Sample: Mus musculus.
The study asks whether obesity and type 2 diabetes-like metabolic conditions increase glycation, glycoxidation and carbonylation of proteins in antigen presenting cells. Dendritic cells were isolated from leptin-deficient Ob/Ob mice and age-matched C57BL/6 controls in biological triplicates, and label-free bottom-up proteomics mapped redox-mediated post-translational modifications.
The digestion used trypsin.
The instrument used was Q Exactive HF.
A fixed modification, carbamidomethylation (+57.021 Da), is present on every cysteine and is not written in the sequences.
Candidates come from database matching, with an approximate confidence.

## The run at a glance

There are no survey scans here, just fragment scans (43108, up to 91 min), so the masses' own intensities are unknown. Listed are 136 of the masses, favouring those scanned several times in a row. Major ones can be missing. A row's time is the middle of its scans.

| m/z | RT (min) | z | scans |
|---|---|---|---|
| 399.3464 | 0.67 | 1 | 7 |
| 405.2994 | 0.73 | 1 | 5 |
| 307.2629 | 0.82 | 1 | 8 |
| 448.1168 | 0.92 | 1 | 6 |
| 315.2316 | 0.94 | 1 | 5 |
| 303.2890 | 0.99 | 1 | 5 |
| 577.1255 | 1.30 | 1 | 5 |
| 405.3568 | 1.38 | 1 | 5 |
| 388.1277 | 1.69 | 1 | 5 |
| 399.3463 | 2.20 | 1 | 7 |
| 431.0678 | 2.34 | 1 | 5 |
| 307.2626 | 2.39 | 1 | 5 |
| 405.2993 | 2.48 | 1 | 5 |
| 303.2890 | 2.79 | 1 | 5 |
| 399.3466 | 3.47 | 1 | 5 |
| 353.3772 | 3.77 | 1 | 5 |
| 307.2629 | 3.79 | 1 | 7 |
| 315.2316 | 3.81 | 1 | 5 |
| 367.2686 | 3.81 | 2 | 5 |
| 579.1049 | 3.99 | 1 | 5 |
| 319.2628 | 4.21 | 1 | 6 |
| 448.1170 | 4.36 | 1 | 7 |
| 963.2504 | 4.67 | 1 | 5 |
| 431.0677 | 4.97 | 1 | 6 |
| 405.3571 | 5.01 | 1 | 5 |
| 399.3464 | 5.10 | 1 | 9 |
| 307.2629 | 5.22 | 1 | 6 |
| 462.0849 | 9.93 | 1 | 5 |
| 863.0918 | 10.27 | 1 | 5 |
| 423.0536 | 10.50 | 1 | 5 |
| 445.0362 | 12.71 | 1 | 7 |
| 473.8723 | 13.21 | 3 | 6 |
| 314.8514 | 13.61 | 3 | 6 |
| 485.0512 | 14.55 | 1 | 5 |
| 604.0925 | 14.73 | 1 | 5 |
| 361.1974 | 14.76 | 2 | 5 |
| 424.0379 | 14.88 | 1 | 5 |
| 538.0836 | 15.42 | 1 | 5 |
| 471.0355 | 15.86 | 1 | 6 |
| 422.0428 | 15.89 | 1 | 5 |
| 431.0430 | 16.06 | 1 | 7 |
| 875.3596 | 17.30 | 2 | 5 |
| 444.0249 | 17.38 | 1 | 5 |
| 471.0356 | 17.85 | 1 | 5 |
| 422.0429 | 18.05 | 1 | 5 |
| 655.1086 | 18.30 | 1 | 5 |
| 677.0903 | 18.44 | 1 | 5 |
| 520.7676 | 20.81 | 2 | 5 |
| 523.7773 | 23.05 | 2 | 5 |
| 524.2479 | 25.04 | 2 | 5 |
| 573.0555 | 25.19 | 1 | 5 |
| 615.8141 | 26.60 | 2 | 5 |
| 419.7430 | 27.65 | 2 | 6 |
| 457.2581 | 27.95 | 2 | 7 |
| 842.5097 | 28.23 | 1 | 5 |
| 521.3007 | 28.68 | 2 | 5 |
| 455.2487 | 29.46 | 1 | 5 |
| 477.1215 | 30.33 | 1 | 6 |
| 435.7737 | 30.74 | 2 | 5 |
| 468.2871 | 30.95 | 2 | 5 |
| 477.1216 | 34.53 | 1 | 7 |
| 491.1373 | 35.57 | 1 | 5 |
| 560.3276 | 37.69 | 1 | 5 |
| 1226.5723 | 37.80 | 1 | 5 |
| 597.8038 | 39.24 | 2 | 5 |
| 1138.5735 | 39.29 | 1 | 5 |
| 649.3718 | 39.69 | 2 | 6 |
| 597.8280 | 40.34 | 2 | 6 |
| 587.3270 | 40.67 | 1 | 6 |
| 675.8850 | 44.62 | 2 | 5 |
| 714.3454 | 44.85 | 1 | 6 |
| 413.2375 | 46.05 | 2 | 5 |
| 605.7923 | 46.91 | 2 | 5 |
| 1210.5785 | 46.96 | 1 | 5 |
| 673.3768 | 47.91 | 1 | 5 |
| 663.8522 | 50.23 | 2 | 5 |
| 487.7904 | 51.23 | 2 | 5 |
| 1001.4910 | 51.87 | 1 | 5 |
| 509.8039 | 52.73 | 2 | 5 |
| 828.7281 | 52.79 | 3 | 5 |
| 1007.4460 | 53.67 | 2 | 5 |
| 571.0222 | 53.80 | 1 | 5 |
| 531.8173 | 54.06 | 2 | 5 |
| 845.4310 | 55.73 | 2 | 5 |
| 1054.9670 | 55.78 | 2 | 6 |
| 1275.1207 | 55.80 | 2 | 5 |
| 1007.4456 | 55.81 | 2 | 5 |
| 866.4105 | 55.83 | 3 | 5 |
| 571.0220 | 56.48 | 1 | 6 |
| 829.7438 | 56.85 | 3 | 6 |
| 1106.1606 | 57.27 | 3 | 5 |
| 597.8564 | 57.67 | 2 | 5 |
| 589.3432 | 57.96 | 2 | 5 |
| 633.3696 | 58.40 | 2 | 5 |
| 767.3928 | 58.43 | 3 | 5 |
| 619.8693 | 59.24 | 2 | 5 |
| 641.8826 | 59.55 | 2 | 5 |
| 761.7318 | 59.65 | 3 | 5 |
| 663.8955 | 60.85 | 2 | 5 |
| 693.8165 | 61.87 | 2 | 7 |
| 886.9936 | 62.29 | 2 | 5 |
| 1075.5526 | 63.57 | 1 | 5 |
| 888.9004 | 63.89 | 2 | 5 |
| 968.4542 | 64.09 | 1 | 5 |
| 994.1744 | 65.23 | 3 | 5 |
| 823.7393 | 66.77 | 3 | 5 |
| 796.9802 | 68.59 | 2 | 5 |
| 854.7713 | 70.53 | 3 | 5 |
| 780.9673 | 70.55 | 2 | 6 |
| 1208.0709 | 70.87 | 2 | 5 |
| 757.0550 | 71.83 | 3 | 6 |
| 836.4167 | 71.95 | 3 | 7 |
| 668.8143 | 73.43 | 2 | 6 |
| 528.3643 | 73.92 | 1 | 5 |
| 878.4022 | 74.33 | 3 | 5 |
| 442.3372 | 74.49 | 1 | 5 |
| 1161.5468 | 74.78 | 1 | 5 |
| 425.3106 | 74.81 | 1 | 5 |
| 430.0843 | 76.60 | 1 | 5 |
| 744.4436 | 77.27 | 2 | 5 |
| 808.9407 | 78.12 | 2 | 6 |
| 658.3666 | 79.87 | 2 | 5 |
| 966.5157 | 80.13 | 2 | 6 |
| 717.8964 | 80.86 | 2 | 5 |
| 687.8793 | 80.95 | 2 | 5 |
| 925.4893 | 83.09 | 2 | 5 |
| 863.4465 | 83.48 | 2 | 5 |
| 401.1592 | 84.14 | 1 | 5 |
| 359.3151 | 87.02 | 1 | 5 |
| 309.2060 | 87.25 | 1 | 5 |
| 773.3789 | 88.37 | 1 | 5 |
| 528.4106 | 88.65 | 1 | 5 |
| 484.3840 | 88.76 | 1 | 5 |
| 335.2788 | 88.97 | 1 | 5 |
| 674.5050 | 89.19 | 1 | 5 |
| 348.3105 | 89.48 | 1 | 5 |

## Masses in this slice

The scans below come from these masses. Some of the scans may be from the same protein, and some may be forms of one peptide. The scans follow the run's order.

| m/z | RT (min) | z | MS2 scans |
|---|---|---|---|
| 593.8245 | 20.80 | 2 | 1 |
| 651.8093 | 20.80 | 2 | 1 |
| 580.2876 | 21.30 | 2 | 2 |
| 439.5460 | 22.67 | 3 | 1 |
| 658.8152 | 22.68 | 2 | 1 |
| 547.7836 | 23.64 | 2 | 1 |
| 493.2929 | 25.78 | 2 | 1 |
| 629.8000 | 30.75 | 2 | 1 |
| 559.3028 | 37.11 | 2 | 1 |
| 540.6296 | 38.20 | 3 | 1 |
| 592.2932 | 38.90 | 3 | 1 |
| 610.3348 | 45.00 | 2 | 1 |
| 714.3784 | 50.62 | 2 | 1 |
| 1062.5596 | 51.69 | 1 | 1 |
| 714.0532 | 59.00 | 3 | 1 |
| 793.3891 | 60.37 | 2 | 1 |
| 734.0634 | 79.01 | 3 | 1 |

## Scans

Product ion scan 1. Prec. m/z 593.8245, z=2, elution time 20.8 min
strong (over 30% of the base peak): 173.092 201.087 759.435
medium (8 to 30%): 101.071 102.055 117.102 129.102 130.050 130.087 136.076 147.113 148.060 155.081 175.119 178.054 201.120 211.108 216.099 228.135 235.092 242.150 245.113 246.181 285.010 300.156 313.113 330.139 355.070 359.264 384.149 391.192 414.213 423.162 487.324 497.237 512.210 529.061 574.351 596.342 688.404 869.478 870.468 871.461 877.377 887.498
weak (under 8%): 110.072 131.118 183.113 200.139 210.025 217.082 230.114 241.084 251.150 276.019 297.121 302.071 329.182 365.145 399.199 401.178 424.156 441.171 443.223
Explained peaks:
| m/z | ion |
|---|---|
| 101.071 | Imm-Q |
| 102.055 | Imm-E |
| 129.102 | y1-H2O |
| 130.087 | y1-NH3 |
| 147.113 | y1 |
| 173.092 | a2 |
| 200.139 | int. VQ-CO |
| 201.087 | b2 |
| 216.099 | int. SGA |
| 228.135 | int. VQ |
| 242.150 | int. GAI |
| 246.181 | y2 |
| 300.156 | b3 |
| 329.182 | int. SGAI |
| 330.139 | int. ANSG |
| 359.264 | y3 |
| 401.178 | int. QANS |
| 487.324 | y5 |
| 574.351 | y6 |
| 688.404 | y7 |
| 759.435 | y8 |
| 869.478 | y9-H2O |
| 870.468 | y9-NH3 |
| 887.498 | y9 |
Proposed peptide: AEVQANSGAIVK (99%)

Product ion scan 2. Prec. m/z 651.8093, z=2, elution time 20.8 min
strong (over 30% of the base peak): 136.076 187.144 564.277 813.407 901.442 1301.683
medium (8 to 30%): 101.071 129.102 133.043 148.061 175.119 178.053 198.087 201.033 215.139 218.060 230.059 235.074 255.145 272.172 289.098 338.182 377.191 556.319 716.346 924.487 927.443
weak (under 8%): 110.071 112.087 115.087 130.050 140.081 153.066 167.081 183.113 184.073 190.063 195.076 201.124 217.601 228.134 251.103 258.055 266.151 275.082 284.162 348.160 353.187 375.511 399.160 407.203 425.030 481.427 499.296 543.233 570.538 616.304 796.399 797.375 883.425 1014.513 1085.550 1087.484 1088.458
Explained peaks:
| m/z | ion |
|---|---|
| 101.071 | Imm-Q |
| 112.087 | Imm-R-NH3 |
| 133.043 | Imm-C(cam) |
| 175.119 | y1 |
| 190.063 | a2 |
| 218.060 | b2 |
| 255.145 | y2-NH3 |
| 272.172 | y2 |
| 289.098 | b3 |
| 616.304 | y5 |
| 796.399 | y7-H2O |
| 797.375 | y7-NH3 |
| 883.425 | y8-H2O |
| 901.442 | y8 |
| 1014.513 | y9 |
| 1085.550 | y10 |
Proposed peptide: GCALSPTSQEPR (99%)

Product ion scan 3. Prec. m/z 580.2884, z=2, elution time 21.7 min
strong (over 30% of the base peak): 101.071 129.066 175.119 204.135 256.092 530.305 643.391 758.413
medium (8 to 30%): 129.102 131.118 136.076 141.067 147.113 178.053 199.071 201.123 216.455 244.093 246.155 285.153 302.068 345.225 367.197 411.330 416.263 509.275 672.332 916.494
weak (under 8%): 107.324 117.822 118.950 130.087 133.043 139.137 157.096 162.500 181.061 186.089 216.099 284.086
Explained peaks:
| m/z | ion |
|---|---|
| 101.071 | a2 |
| 129.066 | b2 |
| 175.119 | y1 |
| 186.089 | int. NA |
| 216.099 | a3 |
| 244.093 | b3 |
| 246.155 | y2 |
| 345.225 | y3 |
| 416.263 | y4 |
| 530.305 | y5 |
| 643.391 | y6 |
| 758.413 | y7 |
| 916.494 | y9 |
Proposed peptide: GADGTDINAVAR (99%)

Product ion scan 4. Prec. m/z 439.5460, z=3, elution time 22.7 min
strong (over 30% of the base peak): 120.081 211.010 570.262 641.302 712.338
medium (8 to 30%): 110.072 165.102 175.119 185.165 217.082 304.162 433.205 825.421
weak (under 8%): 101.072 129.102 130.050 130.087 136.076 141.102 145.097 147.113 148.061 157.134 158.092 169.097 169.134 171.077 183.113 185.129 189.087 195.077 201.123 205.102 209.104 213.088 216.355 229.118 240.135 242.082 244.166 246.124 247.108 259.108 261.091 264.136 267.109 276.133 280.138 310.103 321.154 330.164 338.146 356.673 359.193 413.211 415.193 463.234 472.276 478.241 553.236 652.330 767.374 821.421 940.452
Explained peaks:
| m/z | ion |
|---|---|
| 101.072 | Imm-Q |
| 110.072 | Imm-H |
| 120.081 | Imm-F |
| 157.134 | int. LA-CO |
| 158.092 | y1-NH3 |
| 175.119 | y1 |
| 185.129 | int. LA |
| 189.087 | int. TD-CO |
| 201.123 | int. DL-CO |
| 209.104 | int. AH |
| 217.082 | int. TD |
| 229.118 | int. DL |
| 259.108 | b2-NH3 |
| 267.109 | int. HE |
| 276.133 | b2 |
| 280.138 | int. AAH |
| 304.162 | y2 |
| 321.154 | y5 2+ |
| 330.164 | int. TDL |
| 338.146 | int. AHE |
| 356.673 | y6 2+ |
| 413.211 | y7 2+ |
| 415.193 | y3-H2O |
| 433.205 | y3 |
| 553.236 | y4-NH3 |
| 570.262 | y4 |
| 641.302 | y5 |
| 712.338 | y6 |
| 825.421 | y7 |
| 940.452 | y8 |
Proposed peptide: FQTDLAAHEER (99%)

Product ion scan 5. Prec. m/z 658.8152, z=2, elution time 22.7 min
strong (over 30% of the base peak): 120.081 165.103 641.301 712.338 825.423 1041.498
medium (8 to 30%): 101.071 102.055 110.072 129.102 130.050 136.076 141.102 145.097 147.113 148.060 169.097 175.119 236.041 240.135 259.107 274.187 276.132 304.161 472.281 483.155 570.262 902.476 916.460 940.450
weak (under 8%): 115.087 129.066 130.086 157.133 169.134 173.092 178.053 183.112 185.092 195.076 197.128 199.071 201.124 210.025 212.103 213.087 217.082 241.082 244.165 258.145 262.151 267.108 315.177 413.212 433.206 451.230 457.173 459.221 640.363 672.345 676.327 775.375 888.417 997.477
Same neutral mass as scan 4, at another charge and at about the same time. The peaks in common include scan 4's y2, y3, y4, y5, y6, y7, y7 2+ and y8.
Explained peaks:
| m/z | ion |
|---|---|
| 101.071 | Imm-Q |
| 102.055 | Imm-E |
| 110.072 | Imm-H |
| 120.081 | Imm-F |
| 175.119 | y1 |
| 199.071 | int. TD-H2O |
| 217.082 | int. TD |
| 259.107 | b2-NH3 |
| 267.108 | int. HE |
| 276.132 | b2 |
| 304.161 | y2 |
| 413.212 | y7 2+ |
| 433.206 | y3 |
| 570.262 | y4 |
| 641.301 | y5 |
| 676.327 | b6 |
| 712.338 | y6 |
| 825.423 | y7 |
| 940.450 | y8 |
| 1041.498 | y9 |
Proposed peptide: FQTDLAAHEER (99%)

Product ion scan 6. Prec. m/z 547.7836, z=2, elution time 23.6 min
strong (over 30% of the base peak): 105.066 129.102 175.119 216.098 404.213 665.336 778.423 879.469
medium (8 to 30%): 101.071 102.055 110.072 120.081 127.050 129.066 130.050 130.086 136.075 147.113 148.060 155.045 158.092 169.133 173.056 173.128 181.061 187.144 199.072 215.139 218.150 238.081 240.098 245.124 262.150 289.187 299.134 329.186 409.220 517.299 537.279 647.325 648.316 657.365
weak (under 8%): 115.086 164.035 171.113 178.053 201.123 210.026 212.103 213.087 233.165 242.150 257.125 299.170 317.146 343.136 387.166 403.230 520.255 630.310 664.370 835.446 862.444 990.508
Explained peaks:
| m/z | ion |
|---|---|
| 101.071 | Imm-Q |
| 120.081 | Imm-F |
| 158.092 | y1-NH3 |
| 175.119 | y1 |
| 187.144 | int. TL-CO |
| 199.072 | b2-NH3 |
| 215.139 | int. TL |
| 216.098 | b2 |
| 242.150 | int. LQ |
| 245.124 | y2-NH3 |
| 257.125 | int. QQ |
| 262.150 | y2 |
| 299.134 | b3-H2O |
| 317.146 | b3 |
| 409.220 | y3 |
| 520.255 | y4-NH3 |
| 537.279 | y4 |
| 647.325 | y5-H2O |
| 648.316 | y5-NH3 |
| 665.336 | y5 |
| 778.423 | y6 |
| 862.444 | y7-NH3 |
| 879.469 | y7 |
| 990.508 | y8-NH3 |
Proposed peptide: SQTLQQFSR (99%)

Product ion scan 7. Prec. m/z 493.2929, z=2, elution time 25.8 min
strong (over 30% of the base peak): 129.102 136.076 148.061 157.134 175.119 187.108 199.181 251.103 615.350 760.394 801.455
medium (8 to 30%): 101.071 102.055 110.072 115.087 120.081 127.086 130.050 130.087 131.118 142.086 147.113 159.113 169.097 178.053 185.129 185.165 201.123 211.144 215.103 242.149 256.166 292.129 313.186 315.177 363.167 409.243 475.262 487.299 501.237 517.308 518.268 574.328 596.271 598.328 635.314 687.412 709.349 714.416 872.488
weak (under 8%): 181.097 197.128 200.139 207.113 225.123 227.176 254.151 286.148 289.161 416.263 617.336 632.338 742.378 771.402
Explained peaks:
| m/z | ion |
|---|---|
| 101.071 | Imm-Q |
| 157.134 | a2 |
| 175.119 | y1 |
| 185.129 | b2 |
| 254.151 | b3-H2O |
| 286.148 | y2-NH3 |
| 313.186 | int. QAL |
| 416.263 | y3 |
| 487.299 | y4 |
| 598.328 | y5-NH3 |
| 615.350 | y5 |
| 714.416 | y6 |
| 801.455 | y7 |
| 872.488 | y8 |
Proposed peptide: LASVQALQR (99%)

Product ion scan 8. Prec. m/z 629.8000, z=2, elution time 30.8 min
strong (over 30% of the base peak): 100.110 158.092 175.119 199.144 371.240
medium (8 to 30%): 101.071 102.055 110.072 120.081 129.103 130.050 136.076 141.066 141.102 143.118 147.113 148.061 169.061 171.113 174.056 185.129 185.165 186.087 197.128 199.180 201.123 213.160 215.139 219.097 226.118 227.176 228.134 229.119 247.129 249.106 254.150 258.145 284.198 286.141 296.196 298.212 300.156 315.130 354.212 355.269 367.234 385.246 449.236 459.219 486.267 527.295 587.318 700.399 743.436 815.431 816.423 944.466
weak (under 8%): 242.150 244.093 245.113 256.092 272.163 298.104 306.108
Explained peaks:
| m/z | ion |
|---|---|
| 102.055 | Imm-E |
| 158.092 | a2 |
| 169.061 | b2-NH3 |
| 175.119 | y1 |
| 186.087 | b2 |
| 298.104 | b3-NH3 |
| 315.130 | b3 |
| 354.212 | y3-NH3 |
| 371.240 | y3 |
| 486.267 | y4 |
| 587.318 | y5 |
| 700.399 | y6 |
| 815.431 | y7 |
| 944.466 | y8 |
Proposed peptide: NAEEDLTDPVR (99%)

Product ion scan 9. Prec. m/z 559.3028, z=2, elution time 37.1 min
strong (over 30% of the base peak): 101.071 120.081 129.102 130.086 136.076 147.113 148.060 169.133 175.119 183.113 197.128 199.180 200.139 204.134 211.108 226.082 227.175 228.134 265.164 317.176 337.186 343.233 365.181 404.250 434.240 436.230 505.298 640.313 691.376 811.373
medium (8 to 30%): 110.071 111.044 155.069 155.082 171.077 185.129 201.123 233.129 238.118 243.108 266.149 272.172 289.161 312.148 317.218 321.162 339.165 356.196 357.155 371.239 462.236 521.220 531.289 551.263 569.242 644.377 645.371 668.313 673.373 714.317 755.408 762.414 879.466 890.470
Explained peaks:
| m/z | ion |
|---|---|
| 101.071 | Imm-Q |
| 129.102 | y1-H2O |
| 130.086 | y1-NH3 |
| 147.113 | y1 |
| 200.139 | a2 |
| 204.134 | y2 |
| 211.108 | b2-NH3 |
| 228.134 | b2 |
| 317.218 | y3 |
| 337.186 | y6-H2O 2+ |
| 339.165 | b3-NH3 |
| 356.196 | b3 |
| 404.250 | y4 |
| 505.298 | y5 |
| 673.373 | y6-H2O |
| 691.376 | y6 |
| 762.414 | y7 |
| 890.470 | y8 |
Proposed peptide: LNQAWTSLGK (99%)

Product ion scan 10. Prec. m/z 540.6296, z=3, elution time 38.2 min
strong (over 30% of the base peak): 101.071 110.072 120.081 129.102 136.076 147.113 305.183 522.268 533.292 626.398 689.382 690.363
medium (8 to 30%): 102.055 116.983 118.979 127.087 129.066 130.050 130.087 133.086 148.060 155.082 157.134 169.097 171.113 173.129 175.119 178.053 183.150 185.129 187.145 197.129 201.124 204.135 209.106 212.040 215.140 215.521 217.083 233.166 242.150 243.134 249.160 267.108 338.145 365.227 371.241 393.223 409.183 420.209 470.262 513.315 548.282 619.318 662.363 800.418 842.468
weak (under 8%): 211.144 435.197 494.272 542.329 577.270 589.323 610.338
Explained peaks:
| m/z | ion |
|---|---|
| 101.071 | Imm-Q |
| 102.055 | Imm-E |
| 110.072 | Imm-H |
| 129.102 | y1-H2O |
| 130.087 | y1-NH3 |
| 147.113 | y1 |
| 157.134 | a2 |
| 185.129 | b2 |
| 204.135 | y2 |
| 305.183 | y3 |
| 338.145 | int. AHE |
| 365.227 | a4 |
| 393.223 | b4 |
| 409.183 | int. AAHE |
| 420.209 | y4 |
| 435.197 | int. AHEP |
| 494.272 | a5 |
| 522.268 | b5 |
| 533.292 | y5 |
| 619.318 | b6 |
| 662.363 | a7 |
| 689.382 | y7 |
| 690.363 | b7 |
| 800.418 | y8-NH3 |
Proposed peptide: LAAHEPAIQGVLDTGK (99%)

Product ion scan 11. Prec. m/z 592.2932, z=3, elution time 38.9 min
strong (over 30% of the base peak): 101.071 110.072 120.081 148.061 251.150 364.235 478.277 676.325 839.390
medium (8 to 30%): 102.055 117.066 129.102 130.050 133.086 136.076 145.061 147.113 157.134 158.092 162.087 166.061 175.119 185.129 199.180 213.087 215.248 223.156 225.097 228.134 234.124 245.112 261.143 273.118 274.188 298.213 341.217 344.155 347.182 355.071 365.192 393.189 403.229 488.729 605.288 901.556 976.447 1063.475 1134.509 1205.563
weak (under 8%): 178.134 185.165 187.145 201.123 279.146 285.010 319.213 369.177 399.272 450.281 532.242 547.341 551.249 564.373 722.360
Explained peaks:
| m/z | ion |
|---|---|
| 101.071 | Imm-Q |
| 102.055 | Imm-E |
| 110.072 | Imm-H |
| 117.066 | a2 |
| 136.076 | Imm-Y |
| 145.061 | b2 |
| 158.092 | y1-NH3 |
| 175.119 | y1 |
| 273.118 | b3 |
| 274.188 | y2 |
| 298.213 | int. ALL |
| 344.155 | b4 |
| 403.229 | y3 |
| 488.729 | y8 2+ |
| 532.242 | y9 2+ |
| 605.288 | y5 |
| 676.325 | y6 |
| 839.390 | y7 |
| 976.447 | y8 |
| 1063.475 | y9 |
| 1134.509 | y10 |
| 1205.563 | y11 |
Proposed peptide: SGQALLAASHYASDEVR (99%)

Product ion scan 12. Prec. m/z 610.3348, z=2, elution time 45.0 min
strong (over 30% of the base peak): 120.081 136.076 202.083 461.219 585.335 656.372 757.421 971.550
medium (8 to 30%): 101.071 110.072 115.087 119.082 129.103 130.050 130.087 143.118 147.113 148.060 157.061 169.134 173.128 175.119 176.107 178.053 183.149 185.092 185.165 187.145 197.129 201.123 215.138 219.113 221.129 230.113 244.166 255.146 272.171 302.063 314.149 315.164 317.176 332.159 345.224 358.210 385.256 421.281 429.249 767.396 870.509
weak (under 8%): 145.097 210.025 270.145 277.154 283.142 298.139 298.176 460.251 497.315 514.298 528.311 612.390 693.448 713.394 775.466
Explained peaks:
| m/z | ion |
|---|---|
| 120.081 | Imm-F |
| 175.119 | y1 |
| 221.129 | a2 |
| 255.146 | y2-NH3 |
| 272.171 | y2 |
| 332.159 | b3-H2O |
| 385.256 | y3 |
| 514.298 | y4 |
| 585.335 | y5 |
| 656.372 | y6 |
| 757.421 | y7 |
| 870.509 | y8 |
| 971.550 | y9 |
Proposed peptide: FTTLTAAELPR (99%)

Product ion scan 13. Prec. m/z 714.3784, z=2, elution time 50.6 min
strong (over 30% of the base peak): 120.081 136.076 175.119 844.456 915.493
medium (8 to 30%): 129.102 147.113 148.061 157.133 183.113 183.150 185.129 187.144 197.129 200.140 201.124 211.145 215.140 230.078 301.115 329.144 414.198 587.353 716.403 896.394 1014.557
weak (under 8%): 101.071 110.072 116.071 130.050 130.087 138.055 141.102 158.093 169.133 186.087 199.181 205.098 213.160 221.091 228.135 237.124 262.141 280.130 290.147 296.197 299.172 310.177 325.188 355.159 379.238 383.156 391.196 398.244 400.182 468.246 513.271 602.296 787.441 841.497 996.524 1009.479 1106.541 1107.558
Explained peaks:
| m/z | ion |
|---|---|
| 157.133 | a2 |
| 158.093 | y1-NH3 |
| 175.119 | y1 |
| 185.129 | b2 |
| 186.087 | int. AN |
| 228.135 | int. VAG |
| 230.078 | int. ND |
| 290.147 | y2 |
| 299.172 | b3 |
| 301.115 | int. AND |
| 400.182 | int. ANDV |
| 414.198 | b4 |
| 513.271 | b5 |
| 587.353 | y5 |
| 716.403 | y6 |
| 787.441 | y7 |
| 844.456 | y8 |
| 915.493 | y9 |
| 1014.557 | y10 |
Proposed peptide: LANDVAGAEALLDR (99%)

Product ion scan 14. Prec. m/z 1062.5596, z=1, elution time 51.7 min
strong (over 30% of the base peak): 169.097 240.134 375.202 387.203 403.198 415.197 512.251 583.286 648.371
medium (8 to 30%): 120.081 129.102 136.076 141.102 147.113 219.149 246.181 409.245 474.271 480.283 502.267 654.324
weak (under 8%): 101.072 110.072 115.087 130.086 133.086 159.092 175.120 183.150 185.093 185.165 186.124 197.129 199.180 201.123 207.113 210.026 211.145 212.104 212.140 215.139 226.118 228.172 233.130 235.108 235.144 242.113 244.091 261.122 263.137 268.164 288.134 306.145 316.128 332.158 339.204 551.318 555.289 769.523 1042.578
Explained peaks:
| m/z | ion |
|---|---|
| 101.072 | Imm-Q |
| 120.081 | Imm-F |
| 129.102 | y1-H2O |
| 136.076 | Imm-Y |
| 147.113 | y1 |
| 228.172 | y2-H2O |
| 240.134 | int. PAA |
| 246.181 | y2 |
| 268.164 | int. VPA |
| 288.134 | a3 |
| 306.145 | int. AAY |
| 316.128 | b3 |
| 339.204 | int. VPAA |
| 387.203 | a4 |
| 403.198 | int. PAAY |
| 409.245 | y3 |
| 415.197 | b4 |
| 480.283 | y4 |
| 502.267 | int. PAAYV |
| 512.251 | b5 |
| 551.318 | y5 |
| 555.289 | a6 |
| 583.286 | b6 |
| 648.371 | y6 |
| 654.324 | b7 |
Proposed peptide: (pyro)-QGFVPAAYVK (99%)

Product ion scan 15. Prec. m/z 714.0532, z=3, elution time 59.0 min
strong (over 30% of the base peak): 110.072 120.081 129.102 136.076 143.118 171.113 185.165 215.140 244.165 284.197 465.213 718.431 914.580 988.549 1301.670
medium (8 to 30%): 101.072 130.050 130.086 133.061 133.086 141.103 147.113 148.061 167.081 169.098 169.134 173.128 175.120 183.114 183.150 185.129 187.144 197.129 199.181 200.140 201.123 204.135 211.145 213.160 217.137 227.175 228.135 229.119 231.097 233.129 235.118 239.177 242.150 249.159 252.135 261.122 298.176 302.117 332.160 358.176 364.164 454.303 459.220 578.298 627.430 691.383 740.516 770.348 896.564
Explained peaks:
| m/z | ion |
|---|---|
| 110.072 | Imm-H |
| 120.081 | Imm-F |
| 129.102 | y1-H2O |
| 130.086 | y1-NH3 |
| 143.118 | a2 |
| 147.113 | y1 |
| 171.113 | b2 |
| 204.135 | y2 |
| 284.197 | b3 |
| 298.176 | int. PSL |
| 364.164 | y3 |
| 454.303 | b5 |
| 465.213 | y4 |
| 578.298 | y5 |
| 691.383 | y6 |
| 988.549 | y9 |
| 1301.670 | y12 |
Proposed peptide: AVLVATFHPTDPSLLITCGK (99%)

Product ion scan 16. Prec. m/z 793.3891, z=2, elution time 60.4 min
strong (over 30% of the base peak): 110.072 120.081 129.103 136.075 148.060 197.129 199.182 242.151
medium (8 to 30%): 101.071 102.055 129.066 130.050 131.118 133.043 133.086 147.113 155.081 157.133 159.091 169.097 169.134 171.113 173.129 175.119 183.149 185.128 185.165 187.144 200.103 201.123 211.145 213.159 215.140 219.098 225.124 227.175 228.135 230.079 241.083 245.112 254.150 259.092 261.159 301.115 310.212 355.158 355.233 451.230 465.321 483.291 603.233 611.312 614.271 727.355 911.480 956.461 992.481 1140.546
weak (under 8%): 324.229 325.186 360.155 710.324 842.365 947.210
Explained peaks:
| m/z | ion |
|---|---|
| 102.055 | Imm-E |
| 130.050 | y1-H2O |
| 148.060 | y1 |
| 157.133 | a2 |
| 185.128 | b2 |
| 200.103 | int. AGA |
| 219.098 | y2 |
| 228.135 | int. VAG |
| 301.115 | int. NAD |
| 483.291 | b5 |
| 710.324 | b7-NH3 |
| 727.355 | b7 |
| 911.480 | b9 |
| 1140.546 | b11 |
Proposed peptide: ALINADELANDVAGAE (90%)

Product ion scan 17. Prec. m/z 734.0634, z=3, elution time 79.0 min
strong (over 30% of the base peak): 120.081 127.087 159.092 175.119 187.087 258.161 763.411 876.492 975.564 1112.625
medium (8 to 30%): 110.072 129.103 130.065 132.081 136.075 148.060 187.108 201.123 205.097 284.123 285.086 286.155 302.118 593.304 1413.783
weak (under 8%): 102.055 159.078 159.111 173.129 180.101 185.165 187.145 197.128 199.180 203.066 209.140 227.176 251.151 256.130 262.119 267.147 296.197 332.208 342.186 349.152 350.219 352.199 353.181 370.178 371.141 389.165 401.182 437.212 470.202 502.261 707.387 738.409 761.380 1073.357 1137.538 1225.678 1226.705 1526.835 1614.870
Explained peaks:
| m/z | ion |
|---|---|
| 110.072 | Imm-H |
| 120.081 | Imm-F |
| 159.092 | Imm-W |
| 173.129 | int. SL-CO |
| 175.119 | y1 |
| 187.108 | int. SV |
| 201.123 | int. SL |
| 203.066 | int. DS |
| 251.151 | int. LH |
| 258.161 | a2 |
| 286.155 | b2 |
| 350.219 | int. LHV |
| 352.199 | int. TLH |
| 389.165 | int. DSVS |
| 401.182 | b3 |
| 437.212 | y3 |
| 470.202 | b4-H2O |
| 593.304 | y5 |
| 763.411 | y7 |
| 876.492 | y8 |
| 975.564 | y9 |
| 1112.625 | y10 |
| 1413.783 | y13 |
Proposed peptide: VWDSVSLSTLHVLGLGVFDR (99%)

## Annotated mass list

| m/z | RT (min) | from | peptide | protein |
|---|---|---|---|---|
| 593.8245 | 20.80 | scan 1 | AEVQANSGAIVK | Sptan1 |
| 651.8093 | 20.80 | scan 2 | GCALSPTSQEPR | Ogfr |
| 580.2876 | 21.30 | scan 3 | GADGTDINAVAR | Eml2 |
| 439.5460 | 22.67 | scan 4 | FQTDLAAHEER | Sptan1 |
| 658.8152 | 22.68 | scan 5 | FQTDLAAHEER | Sptan1 |
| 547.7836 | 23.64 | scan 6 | SQTLQQFSR | Sptan1 |
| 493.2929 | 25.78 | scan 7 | LASVQALQR | Sptan1 |
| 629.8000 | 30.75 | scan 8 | NAEEDLTDPVR | Sptan1 |
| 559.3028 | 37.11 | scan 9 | LNQAWTSLGK | Sptan1 |
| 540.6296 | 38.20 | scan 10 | LAAHEPAIQGVLDTGK | Sptan1 |
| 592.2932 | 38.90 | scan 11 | SGQALLAASHYASDEVR | Sptan1 |
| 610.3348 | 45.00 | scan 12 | FTTLTAAELPR | Rftn1 |
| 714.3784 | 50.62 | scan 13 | LANDVAGAEALLDR | Sptan1 |
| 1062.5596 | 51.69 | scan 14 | (pyro)-QGFVPAAYVK | Sptan1 |
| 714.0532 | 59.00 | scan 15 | AVLVATFHPTDPSLLITCGK | Eml2 |
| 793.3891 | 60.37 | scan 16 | ALINADELANDVAGAE | Sptan1 |
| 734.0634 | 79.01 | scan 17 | VWDSVSLSTLHVLGLGVFDR | Eml2 |

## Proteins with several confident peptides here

- Scans 1, 4, 5, 6, 7, 8, 9, 10, 11, 13, 14 and 16: 11 peptides of Spectrin alpha chain, non-erythrocytic 1 (Sptan1, P16546). These scans cover residues 90-101, 194-204, 382-402, 423-439, 1013-1022, 1265-1273, 1317-1326, 1550-1558, 1813-1828 and 2109-2119 of its 2472 residues.
- Scans 3, 15 and 17: 3 peptides of Echinoderm microtubule-associated protein-like 2 (Eml2, Q7TNG5). These scans cover residues 141-160, 207-226 and 570-581 of its 649 residues.